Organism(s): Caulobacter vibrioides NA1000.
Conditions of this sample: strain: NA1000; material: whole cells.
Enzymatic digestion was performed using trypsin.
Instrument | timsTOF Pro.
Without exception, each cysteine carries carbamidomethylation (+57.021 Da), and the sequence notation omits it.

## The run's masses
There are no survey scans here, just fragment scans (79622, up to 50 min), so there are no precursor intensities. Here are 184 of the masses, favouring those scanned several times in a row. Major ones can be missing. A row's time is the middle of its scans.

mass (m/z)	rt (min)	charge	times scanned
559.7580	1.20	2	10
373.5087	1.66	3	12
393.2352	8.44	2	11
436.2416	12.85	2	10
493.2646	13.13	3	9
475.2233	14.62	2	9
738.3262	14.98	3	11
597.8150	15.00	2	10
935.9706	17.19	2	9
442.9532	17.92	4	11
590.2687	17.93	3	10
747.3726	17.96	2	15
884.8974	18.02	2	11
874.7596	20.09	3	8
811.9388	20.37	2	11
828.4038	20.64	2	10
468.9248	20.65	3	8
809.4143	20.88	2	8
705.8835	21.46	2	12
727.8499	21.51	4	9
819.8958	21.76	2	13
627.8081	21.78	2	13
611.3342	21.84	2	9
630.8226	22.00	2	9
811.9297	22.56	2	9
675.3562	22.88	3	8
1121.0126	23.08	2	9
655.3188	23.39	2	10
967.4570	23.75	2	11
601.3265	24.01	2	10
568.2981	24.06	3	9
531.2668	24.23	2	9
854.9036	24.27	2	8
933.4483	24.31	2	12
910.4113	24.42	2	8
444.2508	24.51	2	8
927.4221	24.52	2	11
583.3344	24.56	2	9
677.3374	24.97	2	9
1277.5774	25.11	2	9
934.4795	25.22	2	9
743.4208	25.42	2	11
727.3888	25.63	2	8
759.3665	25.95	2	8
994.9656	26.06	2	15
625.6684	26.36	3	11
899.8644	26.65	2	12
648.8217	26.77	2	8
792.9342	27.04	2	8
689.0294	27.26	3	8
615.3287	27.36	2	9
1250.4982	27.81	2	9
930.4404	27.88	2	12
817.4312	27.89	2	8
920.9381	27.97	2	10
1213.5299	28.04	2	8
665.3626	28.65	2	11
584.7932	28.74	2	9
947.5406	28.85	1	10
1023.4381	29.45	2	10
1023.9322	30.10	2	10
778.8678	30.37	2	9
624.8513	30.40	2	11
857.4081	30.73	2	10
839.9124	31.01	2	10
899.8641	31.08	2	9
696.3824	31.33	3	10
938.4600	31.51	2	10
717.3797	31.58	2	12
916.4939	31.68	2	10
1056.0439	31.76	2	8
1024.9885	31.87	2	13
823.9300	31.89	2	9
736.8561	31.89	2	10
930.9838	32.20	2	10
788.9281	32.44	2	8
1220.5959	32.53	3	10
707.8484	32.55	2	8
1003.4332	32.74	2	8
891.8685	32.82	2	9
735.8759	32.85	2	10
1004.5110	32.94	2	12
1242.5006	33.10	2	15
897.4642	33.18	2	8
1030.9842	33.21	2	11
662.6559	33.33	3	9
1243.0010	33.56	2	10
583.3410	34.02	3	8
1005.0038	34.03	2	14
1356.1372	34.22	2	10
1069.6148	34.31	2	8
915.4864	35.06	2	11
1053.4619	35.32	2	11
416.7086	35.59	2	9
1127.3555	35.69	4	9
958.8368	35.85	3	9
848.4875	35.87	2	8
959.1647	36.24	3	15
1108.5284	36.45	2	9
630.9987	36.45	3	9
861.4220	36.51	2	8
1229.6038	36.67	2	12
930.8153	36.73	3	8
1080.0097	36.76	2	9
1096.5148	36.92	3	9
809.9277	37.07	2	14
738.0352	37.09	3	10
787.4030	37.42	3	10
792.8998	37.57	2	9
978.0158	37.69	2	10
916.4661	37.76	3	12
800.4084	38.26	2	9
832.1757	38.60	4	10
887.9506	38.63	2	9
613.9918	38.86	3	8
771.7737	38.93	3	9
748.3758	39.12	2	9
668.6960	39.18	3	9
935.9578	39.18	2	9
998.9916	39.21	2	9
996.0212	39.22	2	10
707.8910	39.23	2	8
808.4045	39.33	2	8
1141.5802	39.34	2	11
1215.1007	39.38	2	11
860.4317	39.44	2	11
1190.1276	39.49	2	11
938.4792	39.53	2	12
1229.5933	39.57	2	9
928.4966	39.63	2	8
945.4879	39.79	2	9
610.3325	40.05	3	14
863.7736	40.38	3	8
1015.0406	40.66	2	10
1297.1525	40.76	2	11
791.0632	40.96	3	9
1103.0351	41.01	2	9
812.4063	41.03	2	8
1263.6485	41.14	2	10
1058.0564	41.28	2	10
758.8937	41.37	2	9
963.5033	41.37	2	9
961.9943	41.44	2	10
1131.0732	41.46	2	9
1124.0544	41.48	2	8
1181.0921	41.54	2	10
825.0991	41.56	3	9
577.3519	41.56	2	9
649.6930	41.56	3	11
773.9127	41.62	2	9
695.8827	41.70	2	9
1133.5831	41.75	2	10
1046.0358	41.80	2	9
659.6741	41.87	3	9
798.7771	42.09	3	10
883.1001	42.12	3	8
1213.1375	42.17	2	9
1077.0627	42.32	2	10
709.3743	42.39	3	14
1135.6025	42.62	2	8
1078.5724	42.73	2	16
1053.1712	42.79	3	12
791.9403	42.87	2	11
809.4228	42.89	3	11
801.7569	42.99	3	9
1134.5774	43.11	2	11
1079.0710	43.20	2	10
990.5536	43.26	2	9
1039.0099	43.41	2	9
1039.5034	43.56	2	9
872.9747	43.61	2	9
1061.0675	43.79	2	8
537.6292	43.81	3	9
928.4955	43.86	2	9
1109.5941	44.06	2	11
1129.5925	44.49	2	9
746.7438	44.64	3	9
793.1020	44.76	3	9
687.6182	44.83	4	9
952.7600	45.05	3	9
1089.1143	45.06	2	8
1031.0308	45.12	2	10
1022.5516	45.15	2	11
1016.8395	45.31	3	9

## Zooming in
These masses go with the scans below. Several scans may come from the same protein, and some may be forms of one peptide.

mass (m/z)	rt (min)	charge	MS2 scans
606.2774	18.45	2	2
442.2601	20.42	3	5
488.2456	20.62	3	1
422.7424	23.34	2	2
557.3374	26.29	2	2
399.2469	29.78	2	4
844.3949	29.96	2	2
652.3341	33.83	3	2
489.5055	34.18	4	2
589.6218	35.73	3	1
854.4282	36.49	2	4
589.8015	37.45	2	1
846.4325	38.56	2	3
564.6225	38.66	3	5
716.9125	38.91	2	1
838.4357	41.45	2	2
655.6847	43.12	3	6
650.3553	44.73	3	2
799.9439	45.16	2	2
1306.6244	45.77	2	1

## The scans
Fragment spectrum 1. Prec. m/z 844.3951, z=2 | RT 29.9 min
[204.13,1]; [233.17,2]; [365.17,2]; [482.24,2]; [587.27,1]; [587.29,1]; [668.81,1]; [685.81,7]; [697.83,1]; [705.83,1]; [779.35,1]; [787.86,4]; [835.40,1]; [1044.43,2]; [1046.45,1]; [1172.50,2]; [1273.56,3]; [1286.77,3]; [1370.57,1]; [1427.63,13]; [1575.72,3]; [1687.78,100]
Fragment matches:
- 204.13: y2 +GK
- 1044.43: y8
- 1172.50: y9 +K
- 1273.56: y10 +T
- 685.81: y11^2 +P
- 1427.63: y12 +G
- 787.86: y13^2 +F
- 779.35: y13-NH3^2
- 233.17: a2
- 835.40: prec-H2O^2
- 1687.78: prec
Best match: IFGPTKDYECLCGK
Probability correct: 99%
Protein: DNA-directed RNA polymerase subunit beta' (rpoC, Q9AAU1)

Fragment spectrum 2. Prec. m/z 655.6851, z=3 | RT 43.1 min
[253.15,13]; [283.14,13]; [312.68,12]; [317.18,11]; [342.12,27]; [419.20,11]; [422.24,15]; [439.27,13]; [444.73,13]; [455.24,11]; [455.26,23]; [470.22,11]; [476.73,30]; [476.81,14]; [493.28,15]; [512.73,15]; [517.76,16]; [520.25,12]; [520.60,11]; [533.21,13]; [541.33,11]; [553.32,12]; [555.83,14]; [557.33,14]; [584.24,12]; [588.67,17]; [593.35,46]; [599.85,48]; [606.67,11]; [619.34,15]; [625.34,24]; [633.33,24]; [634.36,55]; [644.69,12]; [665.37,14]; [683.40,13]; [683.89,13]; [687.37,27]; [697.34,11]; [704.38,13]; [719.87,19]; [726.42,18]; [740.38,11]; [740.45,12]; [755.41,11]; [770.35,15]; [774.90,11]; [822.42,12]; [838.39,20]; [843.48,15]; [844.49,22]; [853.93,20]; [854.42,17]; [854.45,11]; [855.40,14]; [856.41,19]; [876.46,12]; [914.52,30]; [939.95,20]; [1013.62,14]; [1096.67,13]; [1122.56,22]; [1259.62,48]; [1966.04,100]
Fragment matches:
- 593.35: y4
- 843.48: y6 +HI
- 422.24: y6^2
- 914.52: y7 +A
- 555.83: y9^2 +PV
- 606.67: y16^3
- 342.12: b3 +M(ox)GH
- 584.24: b5 +IE
- 697.34: b6 +L
- 855.40: b8 +AS
- 476.73: b9^2 +P
- 1122.56: b11 +VA
- 1259.62: b12 +H
- 520.25: b5-CH4SO
- 633.33: b6-CH4SO
- 704.38: b7-CH4SO
- 419.20: b8-H2O^2
- 634.36: prec-CH4SO^3
- 493.28: int(HIEL)
Best match: M(ox)GHIELASPVAHIWFLK
Probability correct: 99%
Protein: DNA-directed RNA polymerase subunit beta' (rpoC, Q9AAU1)

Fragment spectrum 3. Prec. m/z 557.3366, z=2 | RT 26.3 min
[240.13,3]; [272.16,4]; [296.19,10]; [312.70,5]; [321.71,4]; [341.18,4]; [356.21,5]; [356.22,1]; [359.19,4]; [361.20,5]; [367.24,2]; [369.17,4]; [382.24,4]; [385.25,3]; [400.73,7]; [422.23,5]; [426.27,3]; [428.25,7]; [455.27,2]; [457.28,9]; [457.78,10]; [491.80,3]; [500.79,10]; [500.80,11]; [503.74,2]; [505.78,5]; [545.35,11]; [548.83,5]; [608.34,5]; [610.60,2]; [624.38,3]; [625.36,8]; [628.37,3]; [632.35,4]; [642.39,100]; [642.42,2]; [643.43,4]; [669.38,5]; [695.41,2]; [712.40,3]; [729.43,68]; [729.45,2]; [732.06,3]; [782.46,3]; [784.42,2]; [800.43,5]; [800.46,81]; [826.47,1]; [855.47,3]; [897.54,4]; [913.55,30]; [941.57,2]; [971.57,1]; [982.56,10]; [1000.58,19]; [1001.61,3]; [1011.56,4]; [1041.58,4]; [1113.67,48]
Fragment matches:
- 545.35: y4
- 642.39: y5 +P
- 729.43: y6 +S
- 800.46: y7 +A
- 400.73: y7^2
- 913.55: y8 +L
- 457.28: y8^2
- 1000.58: y9 +S
- 500.79: y9^2
- 385.25: b4
- 826.47: b8
- 624.38: y5-H2O
- 625.36: y5-NH3
- 312.70: y5-H2O^2
- 712.40: y6-NH3
- 356.21: y6-H2O^2
- 782.46: y7-H2O
- 982.56: y9-H2O
- 296.19: b3-H2O
- 367.24: b4-H2O
- 548.83: prec-NH3^2
- 1113.67: prec
- 272.16: int(SLA)
- 359.19: int(SLAS)
- 457.78: y8^2 M+1
Best match: ISLASPEKIR
Probability correct: 99%
Protein: DNA-directed RNA polymerase subunit beta' (rpoC, Q9AAU1)

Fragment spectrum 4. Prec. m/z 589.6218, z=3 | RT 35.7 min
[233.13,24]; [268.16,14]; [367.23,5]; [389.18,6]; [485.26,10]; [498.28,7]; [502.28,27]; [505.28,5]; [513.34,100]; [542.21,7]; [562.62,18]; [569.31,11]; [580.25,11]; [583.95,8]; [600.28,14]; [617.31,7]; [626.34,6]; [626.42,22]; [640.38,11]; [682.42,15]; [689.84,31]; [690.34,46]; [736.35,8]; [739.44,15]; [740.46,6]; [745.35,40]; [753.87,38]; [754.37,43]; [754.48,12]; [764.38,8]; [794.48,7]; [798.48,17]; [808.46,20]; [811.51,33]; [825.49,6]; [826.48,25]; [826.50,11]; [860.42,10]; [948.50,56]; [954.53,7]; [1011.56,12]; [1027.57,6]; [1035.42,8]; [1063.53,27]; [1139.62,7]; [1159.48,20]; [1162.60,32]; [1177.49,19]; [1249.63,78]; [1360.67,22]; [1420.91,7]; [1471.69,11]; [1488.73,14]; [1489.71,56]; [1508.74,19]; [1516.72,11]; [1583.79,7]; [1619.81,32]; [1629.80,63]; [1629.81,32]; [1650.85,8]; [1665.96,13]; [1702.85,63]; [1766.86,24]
Fragment matches:
- 502.28: y4
- 617.31: y5 +D
- 764.38: y6 +F
- 948.50: y8 +AL
- 1063.53: y9 +D
- 1162.60: y10 +V
- 1249.63: y11 +S
- 689.84: y12^2 +E
- 753.87: y13^2 +Q
- 1619.81: y14 +L
- 389.18: b3 +M(ox)LQ
- 485.26: y4-NH3
- 600.28: y5-NH3
- 1360.67: y12-H2O
- 1488.73: y13-H2O
- 1489.71: y13-NH3
- 745.35: y13-NH3^2
- 233.13: a2
- 1766.86: prec
- 690.34: y12^2 M+1
- 754.37: y13^2 M+1
Best match: M(ox)LQESVDALFDNGRR
Probability correct: 99%
Protein: DNA-directed RNA polymerase subunit beta' (rpoC, Q9AAU1)
Probable second peptide in the scan: VALRELGSQGQIPGLVK, 3+, precursor 589.02. Ions: y5 513.34, y6 626.42, b6 682.42, b7 739.44, y7 754.48, b8 826.48, b9 954.53, b10 1011.56, b11 1139.62, y16 1665.96

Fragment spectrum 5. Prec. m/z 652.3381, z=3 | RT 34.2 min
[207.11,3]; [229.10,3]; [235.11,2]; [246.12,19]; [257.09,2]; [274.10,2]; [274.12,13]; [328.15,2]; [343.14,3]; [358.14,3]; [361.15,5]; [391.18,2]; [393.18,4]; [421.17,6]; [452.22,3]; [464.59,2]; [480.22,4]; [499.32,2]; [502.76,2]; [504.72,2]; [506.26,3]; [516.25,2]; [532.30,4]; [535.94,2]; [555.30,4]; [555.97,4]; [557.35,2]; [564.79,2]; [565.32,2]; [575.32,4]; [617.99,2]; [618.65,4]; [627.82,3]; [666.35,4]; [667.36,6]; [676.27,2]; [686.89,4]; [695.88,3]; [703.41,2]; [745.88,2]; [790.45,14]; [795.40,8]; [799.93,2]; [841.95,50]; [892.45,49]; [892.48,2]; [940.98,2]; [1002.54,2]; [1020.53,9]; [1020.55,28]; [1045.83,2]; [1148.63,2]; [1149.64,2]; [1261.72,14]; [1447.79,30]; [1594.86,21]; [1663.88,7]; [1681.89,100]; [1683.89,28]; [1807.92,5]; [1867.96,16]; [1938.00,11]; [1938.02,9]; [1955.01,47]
Fragment matches:
- 452.22: y3 +NYR
- 565.32: y4 +I
- 666.35: y5 +T
- 795.40: y6 +E
- 892.45: y7 +P
- 1020.55: y8 +K
- 1148.63: y9 +K
- 1261.72: y10 +I
- 695.88: y11^2 +E
- 1447.79: y12 +G
- 1594.86: y13 +F
- 1681.89: y14 +S
- 1867.96: y15 +W
- 274.12: b2 +SW
- 361.15: b3 +S
- 1002.54: y8-H2O
- 686.89: y11-H2O^2
- 1663.88: y14-H2O
- 343.14: b3-H2O
- 676.27: b6-H2O
- 246.12: a2
- 1955.01: prec
- 207.11: int(SF-CO)
- 235.11: int(SF)
- 328.15: int(PET)
- 421.17: int(SFGE)
- 499.32: int(EIKK)
Best match: SWSFGEIKKPETINYR
Probability correct: 99%
Protein: DNA-directed RNA polymerase subunit beta' (rpoC, Q9AAU1)

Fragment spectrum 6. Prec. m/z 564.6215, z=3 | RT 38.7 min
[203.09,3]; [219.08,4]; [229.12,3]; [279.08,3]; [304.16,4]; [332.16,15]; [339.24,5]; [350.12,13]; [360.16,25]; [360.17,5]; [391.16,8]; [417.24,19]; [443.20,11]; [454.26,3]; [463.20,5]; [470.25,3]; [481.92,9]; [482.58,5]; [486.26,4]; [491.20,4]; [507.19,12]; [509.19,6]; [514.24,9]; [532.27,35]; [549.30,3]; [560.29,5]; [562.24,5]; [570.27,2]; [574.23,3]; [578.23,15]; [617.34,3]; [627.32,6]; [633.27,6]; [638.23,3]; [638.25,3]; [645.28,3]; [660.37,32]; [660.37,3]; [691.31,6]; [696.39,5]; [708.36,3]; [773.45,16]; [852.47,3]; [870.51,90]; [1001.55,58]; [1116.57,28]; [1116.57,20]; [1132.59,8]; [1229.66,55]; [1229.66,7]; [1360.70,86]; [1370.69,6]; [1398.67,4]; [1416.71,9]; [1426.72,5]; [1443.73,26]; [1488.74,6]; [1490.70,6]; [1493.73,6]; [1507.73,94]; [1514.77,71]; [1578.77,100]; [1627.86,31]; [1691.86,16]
Fragment matches:
- 304.16: y2 +ER
- 417.24: y3 +I
- 532.27: y4 +D
- 660.37: y5 +K
- 773.45: y6 +L
- 870.51: y7 +P
- 1001.55: y8 +M
- 1116.57: y9 +D
- 1229.66: y10 +L
- 1360.70: y11 +M
- 1507.73: y12 +M(ox)
- 1578.77: y13 +A
- 332.16: b3 +IAM(ox)
- 463.20: b4 +M
- 691.31: b6 +LD
- 1443.73: y12-CH4SO
- 1490.70: y12-NH3
- 1514.77: y13-CH4SO
- 627.32: b6-CH4SO
- 1370.69: b12-H2O
- 219.08: int(AM(ox))
- 229.12: int(LD)
- 279.08: int(M(ox)M)
- 339.24: int(PLK)
- 350.12: int(AM(ox)M)
- 360.16: int(MLD)
- 454.26: int(PLKD)
- 486.26: int(KDIE)
- 491.20: int(MLDM)
- 507.19: int(M(ox)MLD)
- 696.39: int(PLKDIE)
Best match: IAM(ox)MLDMPLKDIER
Probability correct: 98%
Protein: DNA-directed RNA polymerase subunit beta' (rpoC, Q9AAU1)

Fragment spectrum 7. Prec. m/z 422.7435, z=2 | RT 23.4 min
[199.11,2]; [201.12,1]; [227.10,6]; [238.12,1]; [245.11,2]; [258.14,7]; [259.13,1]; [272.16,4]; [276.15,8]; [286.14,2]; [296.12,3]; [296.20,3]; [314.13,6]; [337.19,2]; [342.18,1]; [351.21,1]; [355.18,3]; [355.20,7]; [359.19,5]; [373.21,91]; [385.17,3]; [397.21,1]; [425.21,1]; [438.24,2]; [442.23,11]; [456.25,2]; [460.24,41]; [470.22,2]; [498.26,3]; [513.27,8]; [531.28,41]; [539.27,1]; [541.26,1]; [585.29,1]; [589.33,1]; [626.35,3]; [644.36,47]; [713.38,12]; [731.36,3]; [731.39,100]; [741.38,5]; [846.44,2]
Compared with scan 3, this peptide measures about 269.19 Da lighter. Shifted by that mass: that scan's y4 to 276.15 (y2 here), y5 to 373.21 (y3 here), y6 to 460.24 (y4 here), y7 to 531.28 (y5 here), y8 to 644.36 (y6 here).
Fragment matches:
- 276.15: y2 +EK
- 373.21: y3 +P
- 460.24: y4 +S
- 531.28: y5 +A
- 644.36: y6 +L
- 731.39: y7 +S
- 201.12: b2 +IS
- 258.14: y2-H2O
- 259.13: y2-NH3
- 355.20: y3-H2O
- 442.23: y4-H2O
- 513.27: y5-H2O
- 626.35: y6-H2O
- 713.38: y7-H2O
- 296.20: b3-H2O
- 199.11: int(PE-CO)
- 227.10: int(PE)
- 272.16: int(SLA)
- 296.12: int(SPE-H2O)
- 314.13: int(SPE)
- 359.19: int(SLAS)
- 385.17: int(ASPE)
Best match: ISLASPEK
Probability correct: 99%
Protein: DNA-directed RNA polymerase subunit beta' (rpoC, Q9AAU1)

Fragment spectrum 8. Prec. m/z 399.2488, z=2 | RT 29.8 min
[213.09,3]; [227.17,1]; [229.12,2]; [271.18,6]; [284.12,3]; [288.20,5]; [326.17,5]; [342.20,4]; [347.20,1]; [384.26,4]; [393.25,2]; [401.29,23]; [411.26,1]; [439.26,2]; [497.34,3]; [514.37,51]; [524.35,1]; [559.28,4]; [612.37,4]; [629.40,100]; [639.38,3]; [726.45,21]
Fragment matches:
- 288.20: y2 +IR
- 401.29: y3 +I
- 514.37: y4 +I
- 629.40: y5 +D
- 726.45: y6 +P
- 284.12: b3 +APD
- 271.18: y2-NH3
- 384.26: y3-NH3
- 497.34: y4-NH3
- 612.37: y5-NH3
- 213.09: int(PD)
- 227.17: int(II)
- 229.12: int(DI)
- 326.17: int(PDI)
- 342.20: int(DII)
- 439.26: int(PDII)
Best match: APDIIIR
Probability correct: 99%
Protein: DNA-directed RNA polymerase subunit beta' (rpoC, Q9AAU1)

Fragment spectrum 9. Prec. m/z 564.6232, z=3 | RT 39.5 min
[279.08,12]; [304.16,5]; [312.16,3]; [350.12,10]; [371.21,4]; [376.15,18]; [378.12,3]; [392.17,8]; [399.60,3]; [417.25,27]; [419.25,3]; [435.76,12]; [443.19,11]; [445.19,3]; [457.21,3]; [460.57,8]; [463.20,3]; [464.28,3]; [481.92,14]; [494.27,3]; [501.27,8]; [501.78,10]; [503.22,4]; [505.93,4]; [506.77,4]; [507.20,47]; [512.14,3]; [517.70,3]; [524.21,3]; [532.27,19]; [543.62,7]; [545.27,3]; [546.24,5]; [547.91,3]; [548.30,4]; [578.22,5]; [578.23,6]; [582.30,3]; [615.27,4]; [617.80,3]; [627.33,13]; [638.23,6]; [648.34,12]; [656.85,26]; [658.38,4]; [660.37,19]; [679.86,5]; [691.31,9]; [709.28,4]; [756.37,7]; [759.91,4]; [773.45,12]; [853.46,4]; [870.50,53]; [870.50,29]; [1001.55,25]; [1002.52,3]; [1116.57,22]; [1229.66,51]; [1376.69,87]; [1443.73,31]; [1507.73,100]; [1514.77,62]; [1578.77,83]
The same precursor as scan 6. A modification may sit on another residue here, which would move the fragments between the two sites. Recurring here: that scan's y5, y6, y7, y8, y9, y10, y12 and y13.
Fragment matches:
- 304.16: y2 +ER
- 417.25: y3 +I
- 532.27: y4 +D
- 660.37: y5 +K
- 773.45: y6 +L
- 870.50: y7 +P
- 435.76: y7^2
- 1001.55: y8 +M
- 501.27: y8^2
- 1116.57: y9 +D
- 1229.66: y10 +L
- 1376.69: y11 +M(ox)
- 1507.73: y12 +M
- 1578.77: y13 +A
- 691.31: b6
- 1443.73: y12-CH4SO
- 1514.77: y13-CH4SO
- 445.19: b4-H2O
- 279.08: int(MM(ox))
- 350.12: int(AMM(ox))
- 376.15: int(M(ox)LD)
- 392.17: int(MM(ox)L)
- 457.21: int(LDMP)
- 501.78: y8^2 M+1
Best match: IAMM(ox)LDMPLKDIER
Probability correct: 75%
Next best: IAM(ox)MLDMPLKDIER (20%)
Too few site-determining ions to place the modification firmly.
Protein: DNA-directed RNA polymerase subunit beta' (rpoC, Q9AAU1)

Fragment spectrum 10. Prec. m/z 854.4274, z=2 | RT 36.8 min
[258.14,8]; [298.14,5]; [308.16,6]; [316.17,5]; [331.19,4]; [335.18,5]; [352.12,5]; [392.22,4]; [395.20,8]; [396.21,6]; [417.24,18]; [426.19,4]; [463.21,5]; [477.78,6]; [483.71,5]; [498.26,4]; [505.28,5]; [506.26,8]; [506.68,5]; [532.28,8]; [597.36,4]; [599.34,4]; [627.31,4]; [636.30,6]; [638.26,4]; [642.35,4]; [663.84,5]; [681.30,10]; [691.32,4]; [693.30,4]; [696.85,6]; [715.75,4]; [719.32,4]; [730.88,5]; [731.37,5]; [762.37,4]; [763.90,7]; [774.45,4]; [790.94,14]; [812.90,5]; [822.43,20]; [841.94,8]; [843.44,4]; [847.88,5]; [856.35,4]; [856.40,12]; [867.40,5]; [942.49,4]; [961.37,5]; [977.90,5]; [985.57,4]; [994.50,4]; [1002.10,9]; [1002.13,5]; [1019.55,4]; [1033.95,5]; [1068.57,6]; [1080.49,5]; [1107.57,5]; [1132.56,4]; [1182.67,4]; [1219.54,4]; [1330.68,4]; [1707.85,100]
Compared with scan 6, the neutral mass is about 16.00 Da heavier. The peaks in common include that scan's b4, b6, y3 and y4. Shifted by that mass: scan 6's y9 to 1132.56.
Fragment matches:
- 417.24: y3 +IER
- 532.28: y4 +D
- 1132.56: y9
- 696.85: y11^2 +M(ox)L
- 762.37: y12^2 +M
- 316.17: b3 +IAM
- 463.21: b4 +M(ox)
- 691.32: b6 +LD
- 642.35: y5-H2O
- 1068.57: y9-CH4SO
- 822.43: prec-CH4SO^2
- 1707.85: prec
Best match: IAMM(ox)LDM(ox)PLKDIER
Probability correct: 90%
Protein: DNA-directed RNA polymerase subunit beta' (rpoC, Q9AAU1)

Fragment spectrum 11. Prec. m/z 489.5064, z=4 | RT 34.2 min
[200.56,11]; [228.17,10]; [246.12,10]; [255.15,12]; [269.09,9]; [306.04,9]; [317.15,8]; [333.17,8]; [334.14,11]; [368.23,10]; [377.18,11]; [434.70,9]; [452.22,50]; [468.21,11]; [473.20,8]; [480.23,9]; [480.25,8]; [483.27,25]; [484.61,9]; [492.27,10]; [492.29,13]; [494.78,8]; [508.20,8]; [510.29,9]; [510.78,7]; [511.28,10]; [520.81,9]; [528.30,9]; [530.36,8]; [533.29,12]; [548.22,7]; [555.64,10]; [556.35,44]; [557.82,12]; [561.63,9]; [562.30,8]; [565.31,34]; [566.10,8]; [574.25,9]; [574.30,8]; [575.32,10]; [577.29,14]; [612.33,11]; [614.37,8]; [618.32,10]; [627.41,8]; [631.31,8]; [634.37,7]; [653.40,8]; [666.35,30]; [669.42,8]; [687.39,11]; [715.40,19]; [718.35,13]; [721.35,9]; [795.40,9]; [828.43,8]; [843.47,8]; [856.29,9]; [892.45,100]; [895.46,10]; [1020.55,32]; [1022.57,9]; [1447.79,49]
The same neutral mass as scan 5, at another charge and at about the same time. Recurring here: scan 5's y3, y4, y5, y6, y7, y8 and y12.
Fragment matches:
- 452.22: y3 +NYR
- 565.31: y4 +I
- 666.35: y5 +T
- 795.40: y6 +E
- 892.45: y7 +P
- 1020.55: y8 +K
- 510.78: y8^2
- 1447.79: y12
- 483.27: y12^3
- 687.39: y11-NH3^2
- 715.40: y12-H2O^2
- 334.14: int(FGE)
Best match: SWSFGEIKKPETINYR
Probability correct: 90%
Protein: DNA-directed RNA polymerase subunit beta' (rpoC, Q9AAU1)

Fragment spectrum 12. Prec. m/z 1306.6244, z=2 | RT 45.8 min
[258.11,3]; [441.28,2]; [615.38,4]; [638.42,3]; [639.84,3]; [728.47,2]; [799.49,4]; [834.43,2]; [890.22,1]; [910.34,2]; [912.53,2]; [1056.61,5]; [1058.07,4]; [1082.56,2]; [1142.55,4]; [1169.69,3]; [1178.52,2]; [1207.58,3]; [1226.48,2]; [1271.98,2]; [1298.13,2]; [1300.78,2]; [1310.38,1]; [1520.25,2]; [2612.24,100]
Fragment matches:
- 615.38: y5
- 728.47: y6 +I
- 1056.61: y10
- 1169.69: y11 +I
- 1142.55: y21^2
- 1298.13: prec-NH3^2
- 2612.24: prec
Best match: AQEEYGDDSFTAEIGAEAIQNLLK
Probability correct: 60%
Protein: DNA-directed RNA polymerase subunit beta' (rpoC, Q9AAU1), if the peptide is right

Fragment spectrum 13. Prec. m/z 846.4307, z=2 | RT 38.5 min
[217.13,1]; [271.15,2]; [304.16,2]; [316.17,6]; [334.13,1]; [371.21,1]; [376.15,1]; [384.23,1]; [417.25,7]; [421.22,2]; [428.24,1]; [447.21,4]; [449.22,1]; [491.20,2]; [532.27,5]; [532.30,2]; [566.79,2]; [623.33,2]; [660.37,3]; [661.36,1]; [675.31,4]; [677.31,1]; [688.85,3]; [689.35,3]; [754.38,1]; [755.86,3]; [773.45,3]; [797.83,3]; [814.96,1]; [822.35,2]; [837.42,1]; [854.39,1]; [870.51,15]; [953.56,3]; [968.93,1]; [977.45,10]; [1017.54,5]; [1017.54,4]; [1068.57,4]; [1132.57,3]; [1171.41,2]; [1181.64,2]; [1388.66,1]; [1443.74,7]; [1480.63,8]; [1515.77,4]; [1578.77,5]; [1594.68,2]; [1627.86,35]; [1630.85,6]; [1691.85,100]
Same neutral mass as scan 6, in a different charge state and at about the same time. A modification may sit on another residue here, which would move the fragments between the two sites. Recurring here: scan 6's y2, y3, y4, y5, y6, y7 and y13.
Fragment matches:
- 304.16: y2 +ER
- 417.25: y3 +I
- 532.27: y4 +D
- 660.37: y5 +K
- 773.45: y6 +L
- 870.51: y7 +P
- 1017.54: y8 +M(ox)
- 1132.57: y9 +D
- 566.79: y9^2
- 623.33: y10^2 +L
- 688.85: y11^2 +M
- 754.38: y12^2 +M
- 1578.77: y13 +A
- 316.17: b3 +IAM
- 447.21: b4 +M
- 675.31: b6 +LD
- 822.35: b7 +M(ox)
- 1068.57: y9-CH4SO
- 1443.74: y12-CH4SO
- 837.42: prec-H2O^2
- 1691.85: prec
- 334.13: int(AMM)
- 376.15: int(LDM(ox))
- 491.20: int(MMLD)
- 689.35: y11^2 M+1
Best match: IAMMLDM(ox)PLKDIER
Probability correct: 99%
Protein: DNA-directed RNA polymerase subunit beta' (rpoC, Q9AAU1)

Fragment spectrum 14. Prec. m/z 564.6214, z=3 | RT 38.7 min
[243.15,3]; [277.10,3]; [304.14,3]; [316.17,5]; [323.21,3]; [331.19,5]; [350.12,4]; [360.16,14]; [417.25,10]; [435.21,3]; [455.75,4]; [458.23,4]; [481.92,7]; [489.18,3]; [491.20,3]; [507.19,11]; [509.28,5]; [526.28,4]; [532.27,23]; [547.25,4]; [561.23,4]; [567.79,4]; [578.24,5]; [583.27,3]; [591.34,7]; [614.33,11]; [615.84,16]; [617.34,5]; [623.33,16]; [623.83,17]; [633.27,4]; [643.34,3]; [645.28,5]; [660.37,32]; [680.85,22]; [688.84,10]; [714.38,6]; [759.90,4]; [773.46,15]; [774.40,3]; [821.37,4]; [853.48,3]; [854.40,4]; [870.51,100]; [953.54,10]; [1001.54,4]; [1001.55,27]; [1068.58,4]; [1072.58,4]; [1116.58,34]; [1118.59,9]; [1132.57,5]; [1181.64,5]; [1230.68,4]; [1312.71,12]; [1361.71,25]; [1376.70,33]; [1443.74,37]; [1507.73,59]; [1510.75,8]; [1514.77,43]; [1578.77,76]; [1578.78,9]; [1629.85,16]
The same precursor as scan 6 and at about the same time. A modification may sit on another residue here, which would move the fragments between the two sites. The peaks in common include that scan's y3, y4, y5, y6, y7, y12 and y13.
Fragment matches:
- 417.25: y3 +IER
- 532.27: y4 +D
- 660.37: y5 +K
- 773.46: y6 +L
- 870.51: y7 +P
- 509.28: y8^2 +M(ox)
- 1132.57: y9 +D
- 623.33: y10^2 +L
- 1376.70: y11 +M
- 688.84: y11^2
- 1507.73: y12 +M
- 1578.77: y13 +A
- 316.17: b3 +IAM
- 643.34: y5-NH3
- 853.48: y7-NH3
- 953.54: y8-CH4SO
- 614.33: y10-H2O^2
- 1443.74: y12-CH4SO
- 1514.77: y13-CH4SO
- 360.16: int(MLD)
- 491.20: int(MMLD)
- 507.19: int(MLDM(ox))
- 623.83: y10^2 M+1
Best match: IAMMLDM(ox)PLKDIER
Probability correct: 95%
Protein: DNA-directed RNA polymerase subunit beta' (rpoC, Q9AAU1)

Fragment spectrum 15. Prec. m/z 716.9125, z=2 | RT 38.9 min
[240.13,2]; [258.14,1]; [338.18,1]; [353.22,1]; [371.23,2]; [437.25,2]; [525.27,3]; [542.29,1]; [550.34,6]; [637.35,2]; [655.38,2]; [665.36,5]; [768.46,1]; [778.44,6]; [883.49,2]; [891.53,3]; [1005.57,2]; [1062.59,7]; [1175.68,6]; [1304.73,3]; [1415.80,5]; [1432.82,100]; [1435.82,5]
Fragment matches:
- 338.18: y2 +YR
- 437.25: y3 +V
- 550.34: y4 +I
- 665.36: y5 +D
- 778.44: y6 +I
- 891.53: y7 +L
- 1005.57: y8 +N
- 1062.59: y9 +G
- 1175.68: y10 +I
- 1304.73: y11 +E
- 258.14: b2 +KE
- 371.23: b3 +I
- 542.29: b5 +GN
- 655.38: b6 +L
- 768.46: b7 +I
- 883.49: b8 +D
- 240.13: b2-H2O
- 353.22: b3-H2O
- 525.27: b5-NH3
- 1432.82: prec
Best match: KEIGNLIDIVYR
Probability correct: 99%
Protein: DNA-directed RNA polymerase subunit beta' (rpoC, Q9AAU1)

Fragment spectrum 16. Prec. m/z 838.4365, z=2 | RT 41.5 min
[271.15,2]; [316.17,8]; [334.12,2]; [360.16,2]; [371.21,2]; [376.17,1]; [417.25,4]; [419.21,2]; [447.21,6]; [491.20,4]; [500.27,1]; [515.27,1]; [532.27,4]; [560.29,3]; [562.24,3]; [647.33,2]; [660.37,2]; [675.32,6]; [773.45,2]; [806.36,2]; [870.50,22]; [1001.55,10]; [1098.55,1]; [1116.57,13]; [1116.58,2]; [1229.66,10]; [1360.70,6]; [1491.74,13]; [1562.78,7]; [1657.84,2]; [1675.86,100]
Against scan 14, the neutral mass is about 15.98 Da lighter. Shared peaks include scan 14's b3, y3, y4, y5, y6 and y7. Shifted by that mass: scan 14's y9 to 1116.57, y11 to 1360.70, y12 to 1491.74, y13 to 1562.78.
Fragment matches:
- 417.25: y3 +IER
- 532.27: y4 +D
- 660.37: y5 +K
- 773.45: y6 +L
- 870.50: y7 +P
- 1001.55: y8 +M
- 1116.57: y9 +D
- 1229.66: y10 +L
- 1360.70: y11 +M
- 1491.74: y12 +M
- 1562.78: y13 +A
- 316.17: b3 +IAM
- 447.21: b4 +M
- 560.29: b5 +L
- 675.32: b6 +D
- 806.36: b7 +M
- 419.21: a4
- 647.33: a6
- 1675.86: prec
- 334.12: int(AMM)
- 360.16: int(MLD)
- 376.17: int(MML)
- 491.20: int(MMLD)
Best match: IAMMLDMPLKDIER
Probability correct: 99%
Protein: DNA-directed RNA polymerase subunit beta' (rpoC, Q9AAU1)

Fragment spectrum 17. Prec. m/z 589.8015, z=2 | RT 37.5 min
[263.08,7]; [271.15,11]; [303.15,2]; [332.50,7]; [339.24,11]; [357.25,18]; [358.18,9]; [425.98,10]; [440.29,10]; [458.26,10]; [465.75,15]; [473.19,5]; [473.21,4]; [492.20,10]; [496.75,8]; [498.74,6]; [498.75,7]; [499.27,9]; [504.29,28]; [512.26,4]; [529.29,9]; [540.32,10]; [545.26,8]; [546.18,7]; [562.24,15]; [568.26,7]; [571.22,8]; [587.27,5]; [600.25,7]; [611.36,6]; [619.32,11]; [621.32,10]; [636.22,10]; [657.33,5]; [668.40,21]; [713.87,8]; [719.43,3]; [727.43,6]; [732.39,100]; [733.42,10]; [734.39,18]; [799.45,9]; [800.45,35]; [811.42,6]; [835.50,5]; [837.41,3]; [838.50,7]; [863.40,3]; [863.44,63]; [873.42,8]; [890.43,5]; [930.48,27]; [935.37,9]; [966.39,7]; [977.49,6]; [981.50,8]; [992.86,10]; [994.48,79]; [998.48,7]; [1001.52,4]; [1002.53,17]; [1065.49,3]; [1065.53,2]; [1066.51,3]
Compared with scan 14, this peptide measures about 513.25 Da lighter. Shifted by that mass: scan 14's y7 to 357.25 (y3 here), y9 to 619.32 (y5 here), y11 to 863.44 (y7 here), y12 to 994.48 (y8 here), y13 to 1065.53 (y9 here).
Fragment matches:
- 357.25: y3 +PLK
- 504.29: y4 +M(ox)
- 619.32: y5 +D
- 732.39: y6 +L
- 863.44: y7 +M
- 994.48: y8 +M
- 1065.53: y9 +A
- 440.29: y4-CH4SO
- 799.45: y7-CH4SO
- 930.48: y8-CH4SO
- 1001.52: y9-CH4SO
- 657.33: b6-H2O
Best match: IAMMLDM(ox)PLK
Probability correct: 99%
Protein: DNA-directed RNA polymerase subunit beta' (rpoC, Q9AAU1)

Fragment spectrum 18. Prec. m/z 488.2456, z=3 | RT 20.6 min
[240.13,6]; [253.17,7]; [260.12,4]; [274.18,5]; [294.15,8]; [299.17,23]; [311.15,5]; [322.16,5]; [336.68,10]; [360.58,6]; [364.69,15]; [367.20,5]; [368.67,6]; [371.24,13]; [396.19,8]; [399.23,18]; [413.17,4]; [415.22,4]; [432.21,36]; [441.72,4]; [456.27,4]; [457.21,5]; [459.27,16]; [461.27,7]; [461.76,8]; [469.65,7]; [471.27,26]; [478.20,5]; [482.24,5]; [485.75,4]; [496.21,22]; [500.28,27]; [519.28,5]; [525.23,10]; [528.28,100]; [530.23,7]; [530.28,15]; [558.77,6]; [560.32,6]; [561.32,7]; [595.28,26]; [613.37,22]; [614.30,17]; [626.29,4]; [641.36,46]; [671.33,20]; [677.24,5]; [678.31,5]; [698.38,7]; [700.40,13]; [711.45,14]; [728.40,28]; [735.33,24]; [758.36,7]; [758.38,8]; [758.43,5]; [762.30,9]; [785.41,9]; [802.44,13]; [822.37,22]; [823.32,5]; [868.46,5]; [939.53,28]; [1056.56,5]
Fragment matches:
- 294.15: y2 +M(ox)K
- 496.21: y4 +SD
- 595.28: y5 +V
- 678.31: y6 +T(-h2o)
- 735.33: y7 +G
- 822.37: y8 +S
- 399.23: b3 +LRE
- 528.28: b4 +E
- 641.36: b5 +L
- 728.40: b6 +S
- 785.41: b7 +G
- 868.46: b8 +T(-h2o)
- 432.21: y4-CH4SO
- 478.20: y4-H2O
- 671.33: y7-CH4SO
- 253.17: b2-NH3
- 371.24: a3
- 500.28: a4
- 613.37: a5
- 700.40: a6
- 482.24: prec-H2O^3
Best match: LREELSGT(-h2o)VSDM(ox)K
Probability correct: 90%
Protein: DNA-directed RNA polymerase subunit beta' (rpoC, Q9AAU1)

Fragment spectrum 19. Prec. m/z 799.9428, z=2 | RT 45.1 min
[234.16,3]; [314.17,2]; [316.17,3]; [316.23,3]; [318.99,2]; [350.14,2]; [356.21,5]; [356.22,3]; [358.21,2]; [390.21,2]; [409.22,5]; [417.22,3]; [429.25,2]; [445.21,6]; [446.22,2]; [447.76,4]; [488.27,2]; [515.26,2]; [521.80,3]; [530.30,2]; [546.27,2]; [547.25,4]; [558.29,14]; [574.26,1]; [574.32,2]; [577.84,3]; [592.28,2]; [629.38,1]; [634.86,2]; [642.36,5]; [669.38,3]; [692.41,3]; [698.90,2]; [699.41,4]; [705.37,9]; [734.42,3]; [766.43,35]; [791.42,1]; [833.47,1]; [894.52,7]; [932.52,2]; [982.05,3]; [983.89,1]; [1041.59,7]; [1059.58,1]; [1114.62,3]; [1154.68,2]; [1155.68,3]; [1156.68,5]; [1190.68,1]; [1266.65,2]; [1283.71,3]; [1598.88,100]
Fragment matches:
- 409.22: y3 +YAR
- 669.38: y5 +FI
- 766.43: y6 +P
- 894.52: y7 +K
- 447.76: y7^2
- 1041.59: y8 +F
- 1154.68: y9 +L
- 577.84: y9^2
- 1283.71: y10 +E
- 642.36: y10^2
- 698.90: y11^2 +L
- 734.42: y12^2 +A
- 316.17: b3 +MAL
- 445.21: b4 +E
- 558.29: b5 +L
- 705.37: b6 +F
- 833.47: b7 +K
- 1190.68: b10 +PFI
- 1059.58: b9-H2O
- 530.30: b9-H2O^2
- 417.22: a4
- 791.42: prec-NH3^2
- 1598.88: prec
- 314.17: int(ALE)
- 356.22: int(LEL)
- 358.21: int(PFI)
Best match: MALELFKPFIYAR
Probability correct: 99%
Protein: DNA-directed RNA polymerase subunit beta' (rpoC, Q9AAU1)

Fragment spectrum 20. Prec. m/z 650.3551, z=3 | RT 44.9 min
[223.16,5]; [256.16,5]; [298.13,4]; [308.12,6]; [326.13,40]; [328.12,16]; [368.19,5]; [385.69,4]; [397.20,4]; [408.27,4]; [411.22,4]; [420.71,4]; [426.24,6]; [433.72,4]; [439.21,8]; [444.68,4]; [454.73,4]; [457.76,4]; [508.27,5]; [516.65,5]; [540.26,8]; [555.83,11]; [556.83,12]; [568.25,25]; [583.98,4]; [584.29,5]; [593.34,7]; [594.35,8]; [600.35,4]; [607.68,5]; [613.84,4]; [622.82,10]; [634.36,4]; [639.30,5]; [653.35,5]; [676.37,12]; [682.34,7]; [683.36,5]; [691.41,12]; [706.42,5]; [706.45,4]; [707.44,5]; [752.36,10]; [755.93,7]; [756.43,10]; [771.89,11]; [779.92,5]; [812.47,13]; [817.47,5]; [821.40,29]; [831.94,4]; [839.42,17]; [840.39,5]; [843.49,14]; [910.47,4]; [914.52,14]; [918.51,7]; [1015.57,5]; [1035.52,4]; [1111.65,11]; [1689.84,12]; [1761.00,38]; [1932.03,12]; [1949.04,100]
Relative to scan 2, the neutral mass is about 15.99 Da lighter. The peaks in common include scan 2's y4, y6, y7 and y9^2. Shifted by that mass: that scan's b3 to 326.13, b5 to 568.25, b8 to 839.42.
Fragment matches:
- 593.34: y4
- 706.42: y5 +I
- 843.49: y6 +H
- 914.52: y7 +A
- 457.76: y7^2
- 555.83: y9^2 +PV
- 691.41: y12^2 +LAS
- 755.93: y13^2 +E
- 812.47: y14^2 +I
- 1761.00: y15 +H
- 326.13: b3 +MGH
- 439.21: b4 +I
- 568.25: b5 +E
- 752.36: b7 +LA
- 839.42: b8 +S
- 1035.52: b10 +PV
- 771.89: b14^2
- 1689.84: b15 +F
- 308.12: b3-H2O
- 821.40: b8-H2O
- 298.13: a3
- 540.26: a5
- 1949.04: prec
- 584.29: int(HIWF)
- 756.43: y13^2 M+1
Best match: MGHIELASPVAHIWFLK
Probability correct: 99%
Protein: DNA-directed RNA polymerase subunit beta' (rpoC, Q9AAU1)

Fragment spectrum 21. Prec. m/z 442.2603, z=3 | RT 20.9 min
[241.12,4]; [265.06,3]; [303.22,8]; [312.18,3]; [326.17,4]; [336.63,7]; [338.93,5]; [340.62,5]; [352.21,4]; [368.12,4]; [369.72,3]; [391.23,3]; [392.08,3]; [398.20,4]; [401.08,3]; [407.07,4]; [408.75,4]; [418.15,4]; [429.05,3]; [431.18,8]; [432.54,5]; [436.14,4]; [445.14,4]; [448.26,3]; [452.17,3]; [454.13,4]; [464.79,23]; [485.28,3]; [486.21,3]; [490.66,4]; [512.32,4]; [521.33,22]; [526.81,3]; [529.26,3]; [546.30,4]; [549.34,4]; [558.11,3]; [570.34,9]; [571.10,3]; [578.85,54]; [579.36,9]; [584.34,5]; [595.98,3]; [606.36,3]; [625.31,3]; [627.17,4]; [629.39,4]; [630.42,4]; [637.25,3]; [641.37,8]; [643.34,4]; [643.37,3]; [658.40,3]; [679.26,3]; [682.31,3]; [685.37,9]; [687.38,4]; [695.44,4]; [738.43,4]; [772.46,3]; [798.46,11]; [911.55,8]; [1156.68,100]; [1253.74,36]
Fragment matches:
- 303.22: y2 +KR
- 546.30: y4 +NE
- 464.79: y7^2 +IIR
- 521.33: y8^2 +I
- 1156.68: y9 +D
- 578.85: y9^2
- 1253.74: y10 +P
- 685.37: y5-NH3
- 798.46: y6-NH3
- 911.55: y7-NH3
- 570.34: y9-NH3^2
- 326.17: int(PDI)
Best match: APDIIIRNEKR
Probability correct: 99%
Protein: DNA-directed RNA polymerase subunit beta' (rpoC, Q9AAU1)

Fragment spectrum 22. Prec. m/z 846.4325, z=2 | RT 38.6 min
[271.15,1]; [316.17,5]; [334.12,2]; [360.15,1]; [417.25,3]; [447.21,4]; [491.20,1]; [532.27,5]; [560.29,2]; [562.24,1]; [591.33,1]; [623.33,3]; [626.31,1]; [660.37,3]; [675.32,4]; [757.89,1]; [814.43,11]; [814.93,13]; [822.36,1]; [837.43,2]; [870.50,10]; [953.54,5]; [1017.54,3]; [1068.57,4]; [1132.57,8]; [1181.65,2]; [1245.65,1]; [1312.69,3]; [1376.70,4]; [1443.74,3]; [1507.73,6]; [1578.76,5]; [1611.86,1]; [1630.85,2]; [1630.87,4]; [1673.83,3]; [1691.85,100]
Same precursor as scan 13 and at about the same time. Recurring here: that scan's y3, y4, y5, y7, y8, y9, y10^2 and y13.
Fragment matches:
- 417.25: y3 +IER
- 532.27: y4 +D
- 660.37: y5 +K
- 870.50: y7 +PL
- 1017.54: y8 +M(ox)
- 1132.57: y9 +D
- 1245.65: y10 +L
- 623.33: y10^2
- 1376.70: y11 +M
- 1507.73: y12 +M
- 1578.76: y13 +A
- 316.17: b3 +IAM
- 447.21: b4 +M
- 560.29: b5 +L
- 675.32: b6 +D
- 822.36: b7 +M(ox)
- 953.54: y8-CH4SO
- 1068.57: y9-CH4SO
- 1181.65: y10-CH4SO
- 591.33: y10-CH4SO^2
- 1312.69: y11-CH4SO
- 1443.74: y12-CH4SO
- 814.43: prec-CH4SO^2
- 837.43: prec-H2O^2
- 1691.85: prec
- 334.12: int(AMM)
- 491.20: int(MMLD)
- 814.93: prec-CH4SO^2 M+1
Best match: IAMMLDM(ox)PLKDIER
Probability correct: 99%
Protein: DNA-directed RNA polymerase subunit beta' (rpoC, Q9AAU1)

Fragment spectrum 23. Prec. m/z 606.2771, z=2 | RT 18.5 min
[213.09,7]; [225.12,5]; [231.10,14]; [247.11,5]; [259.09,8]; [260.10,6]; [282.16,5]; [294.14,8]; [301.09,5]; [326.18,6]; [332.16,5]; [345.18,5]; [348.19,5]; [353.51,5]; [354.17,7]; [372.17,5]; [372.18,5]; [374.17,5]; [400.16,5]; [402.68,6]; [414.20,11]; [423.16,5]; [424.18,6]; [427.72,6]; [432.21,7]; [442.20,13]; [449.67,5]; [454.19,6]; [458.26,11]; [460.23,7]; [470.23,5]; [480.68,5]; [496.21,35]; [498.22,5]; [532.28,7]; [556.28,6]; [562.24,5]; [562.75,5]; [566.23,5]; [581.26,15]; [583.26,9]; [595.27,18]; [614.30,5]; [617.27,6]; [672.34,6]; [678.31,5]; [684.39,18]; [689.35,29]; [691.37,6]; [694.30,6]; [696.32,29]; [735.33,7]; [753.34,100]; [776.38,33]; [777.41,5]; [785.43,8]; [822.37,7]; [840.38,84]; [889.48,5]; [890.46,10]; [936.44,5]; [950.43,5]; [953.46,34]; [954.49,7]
Compared with scan 18, this peptide measures about 251.18 Da lighter. Shared peaks include scan 18's y2, y4 and y5. Moved by the same mass: that scan's b8 to 617.27 (b6 here).
Fragment matches:
- 294.14: y2 +M(ox)K
- 496.21: y4 +SD
- 595.27: y5 +V
- 696.32: y6 +T
- 753.34: y7 +G
- 840.38: y8 +S
- 953.46: y9 +L
- 259.09: b2 +EE
- 372.18: b3 +L
- 617.27: b6 +SGT
- 345.18: y3-CH4SO
- 432.21: y4-CH4SO
- 678.31: y6-H2O
- 689.35: y7-CH4SO
- 735.33: y7-H2O
- 776.38: y8-CH4SO
- 822.37: y8-H2O
- 936.44: y9-NH3
- 354.17: b3-H2O
- 498.22: b5-H2O
- 231.10: a2
Best match: EELSGTVSDM(ox)K
Probability correct: 99%
Protein: DNA-directed RNA polymerase subunit beta' (rpoC, Q9AAU1)

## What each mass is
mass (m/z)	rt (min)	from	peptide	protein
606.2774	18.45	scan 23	EELSGTVSDM(ox)K	rpoC
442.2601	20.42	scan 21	APDIIIRNEKR	rpoC
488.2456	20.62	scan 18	LREELSGT(-h2o)VSDM(ox)K	rpoC
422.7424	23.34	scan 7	ISLASPEK	rpoC
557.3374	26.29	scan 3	ISLASPEKIR	rpoC
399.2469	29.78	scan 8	APDIIIR	rpoC
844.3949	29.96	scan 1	IFGPTKDYECLCGK	rpoC
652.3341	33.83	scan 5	SWSFGEIKKPETINYR	rpoC
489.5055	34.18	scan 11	SWSFGEIKKPETINYR	rpoC
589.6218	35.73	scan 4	M(ox)LQESVDALFDNGRR	rpoC
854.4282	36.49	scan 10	IAMM(ox)LDM(ox)PLKDIER	rpoC
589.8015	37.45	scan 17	IAMMLDM(ox)PLK	rpoC
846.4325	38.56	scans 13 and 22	IAMMLDM(ox)PLKDIER	rpoC
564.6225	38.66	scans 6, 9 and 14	IAM(ox)MLDMPLKDIER	rpoC
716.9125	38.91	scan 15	KEIGNLIDIVYR	rpoC
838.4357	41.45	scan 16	IAMMLDMPLKDIER	rpoC
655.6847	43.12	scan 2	M(ox)GHIELASPVAHIWFLK	rpoC
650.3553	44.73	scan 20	MGHIELASPVAHIWFLK	rpoC
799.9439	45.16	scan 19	MALELFKPFIYAR	rpoC
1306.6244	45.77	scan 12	AQEEYGDDSFTAEIGAEAIQNLLK (uncertain)	rpoC, if the peptide is right

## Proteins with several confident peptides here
- Scans 1, 2, 3, 4, 5, 6, 7, 8, 9, 10, 11, 13, 14, 15, 16, 17, 18, 19, 20, 21, 22 and 23: 14 peptides of DNA-directed RNA polymerase subunit beta' (rpoC, Q9AAU1). These scans cover residues 23-48, 62-75, 103-119, 125-138, 203-215, 289-314, 374-386 and 599-610 of its 1396 residues. Scan 12 may belong here too.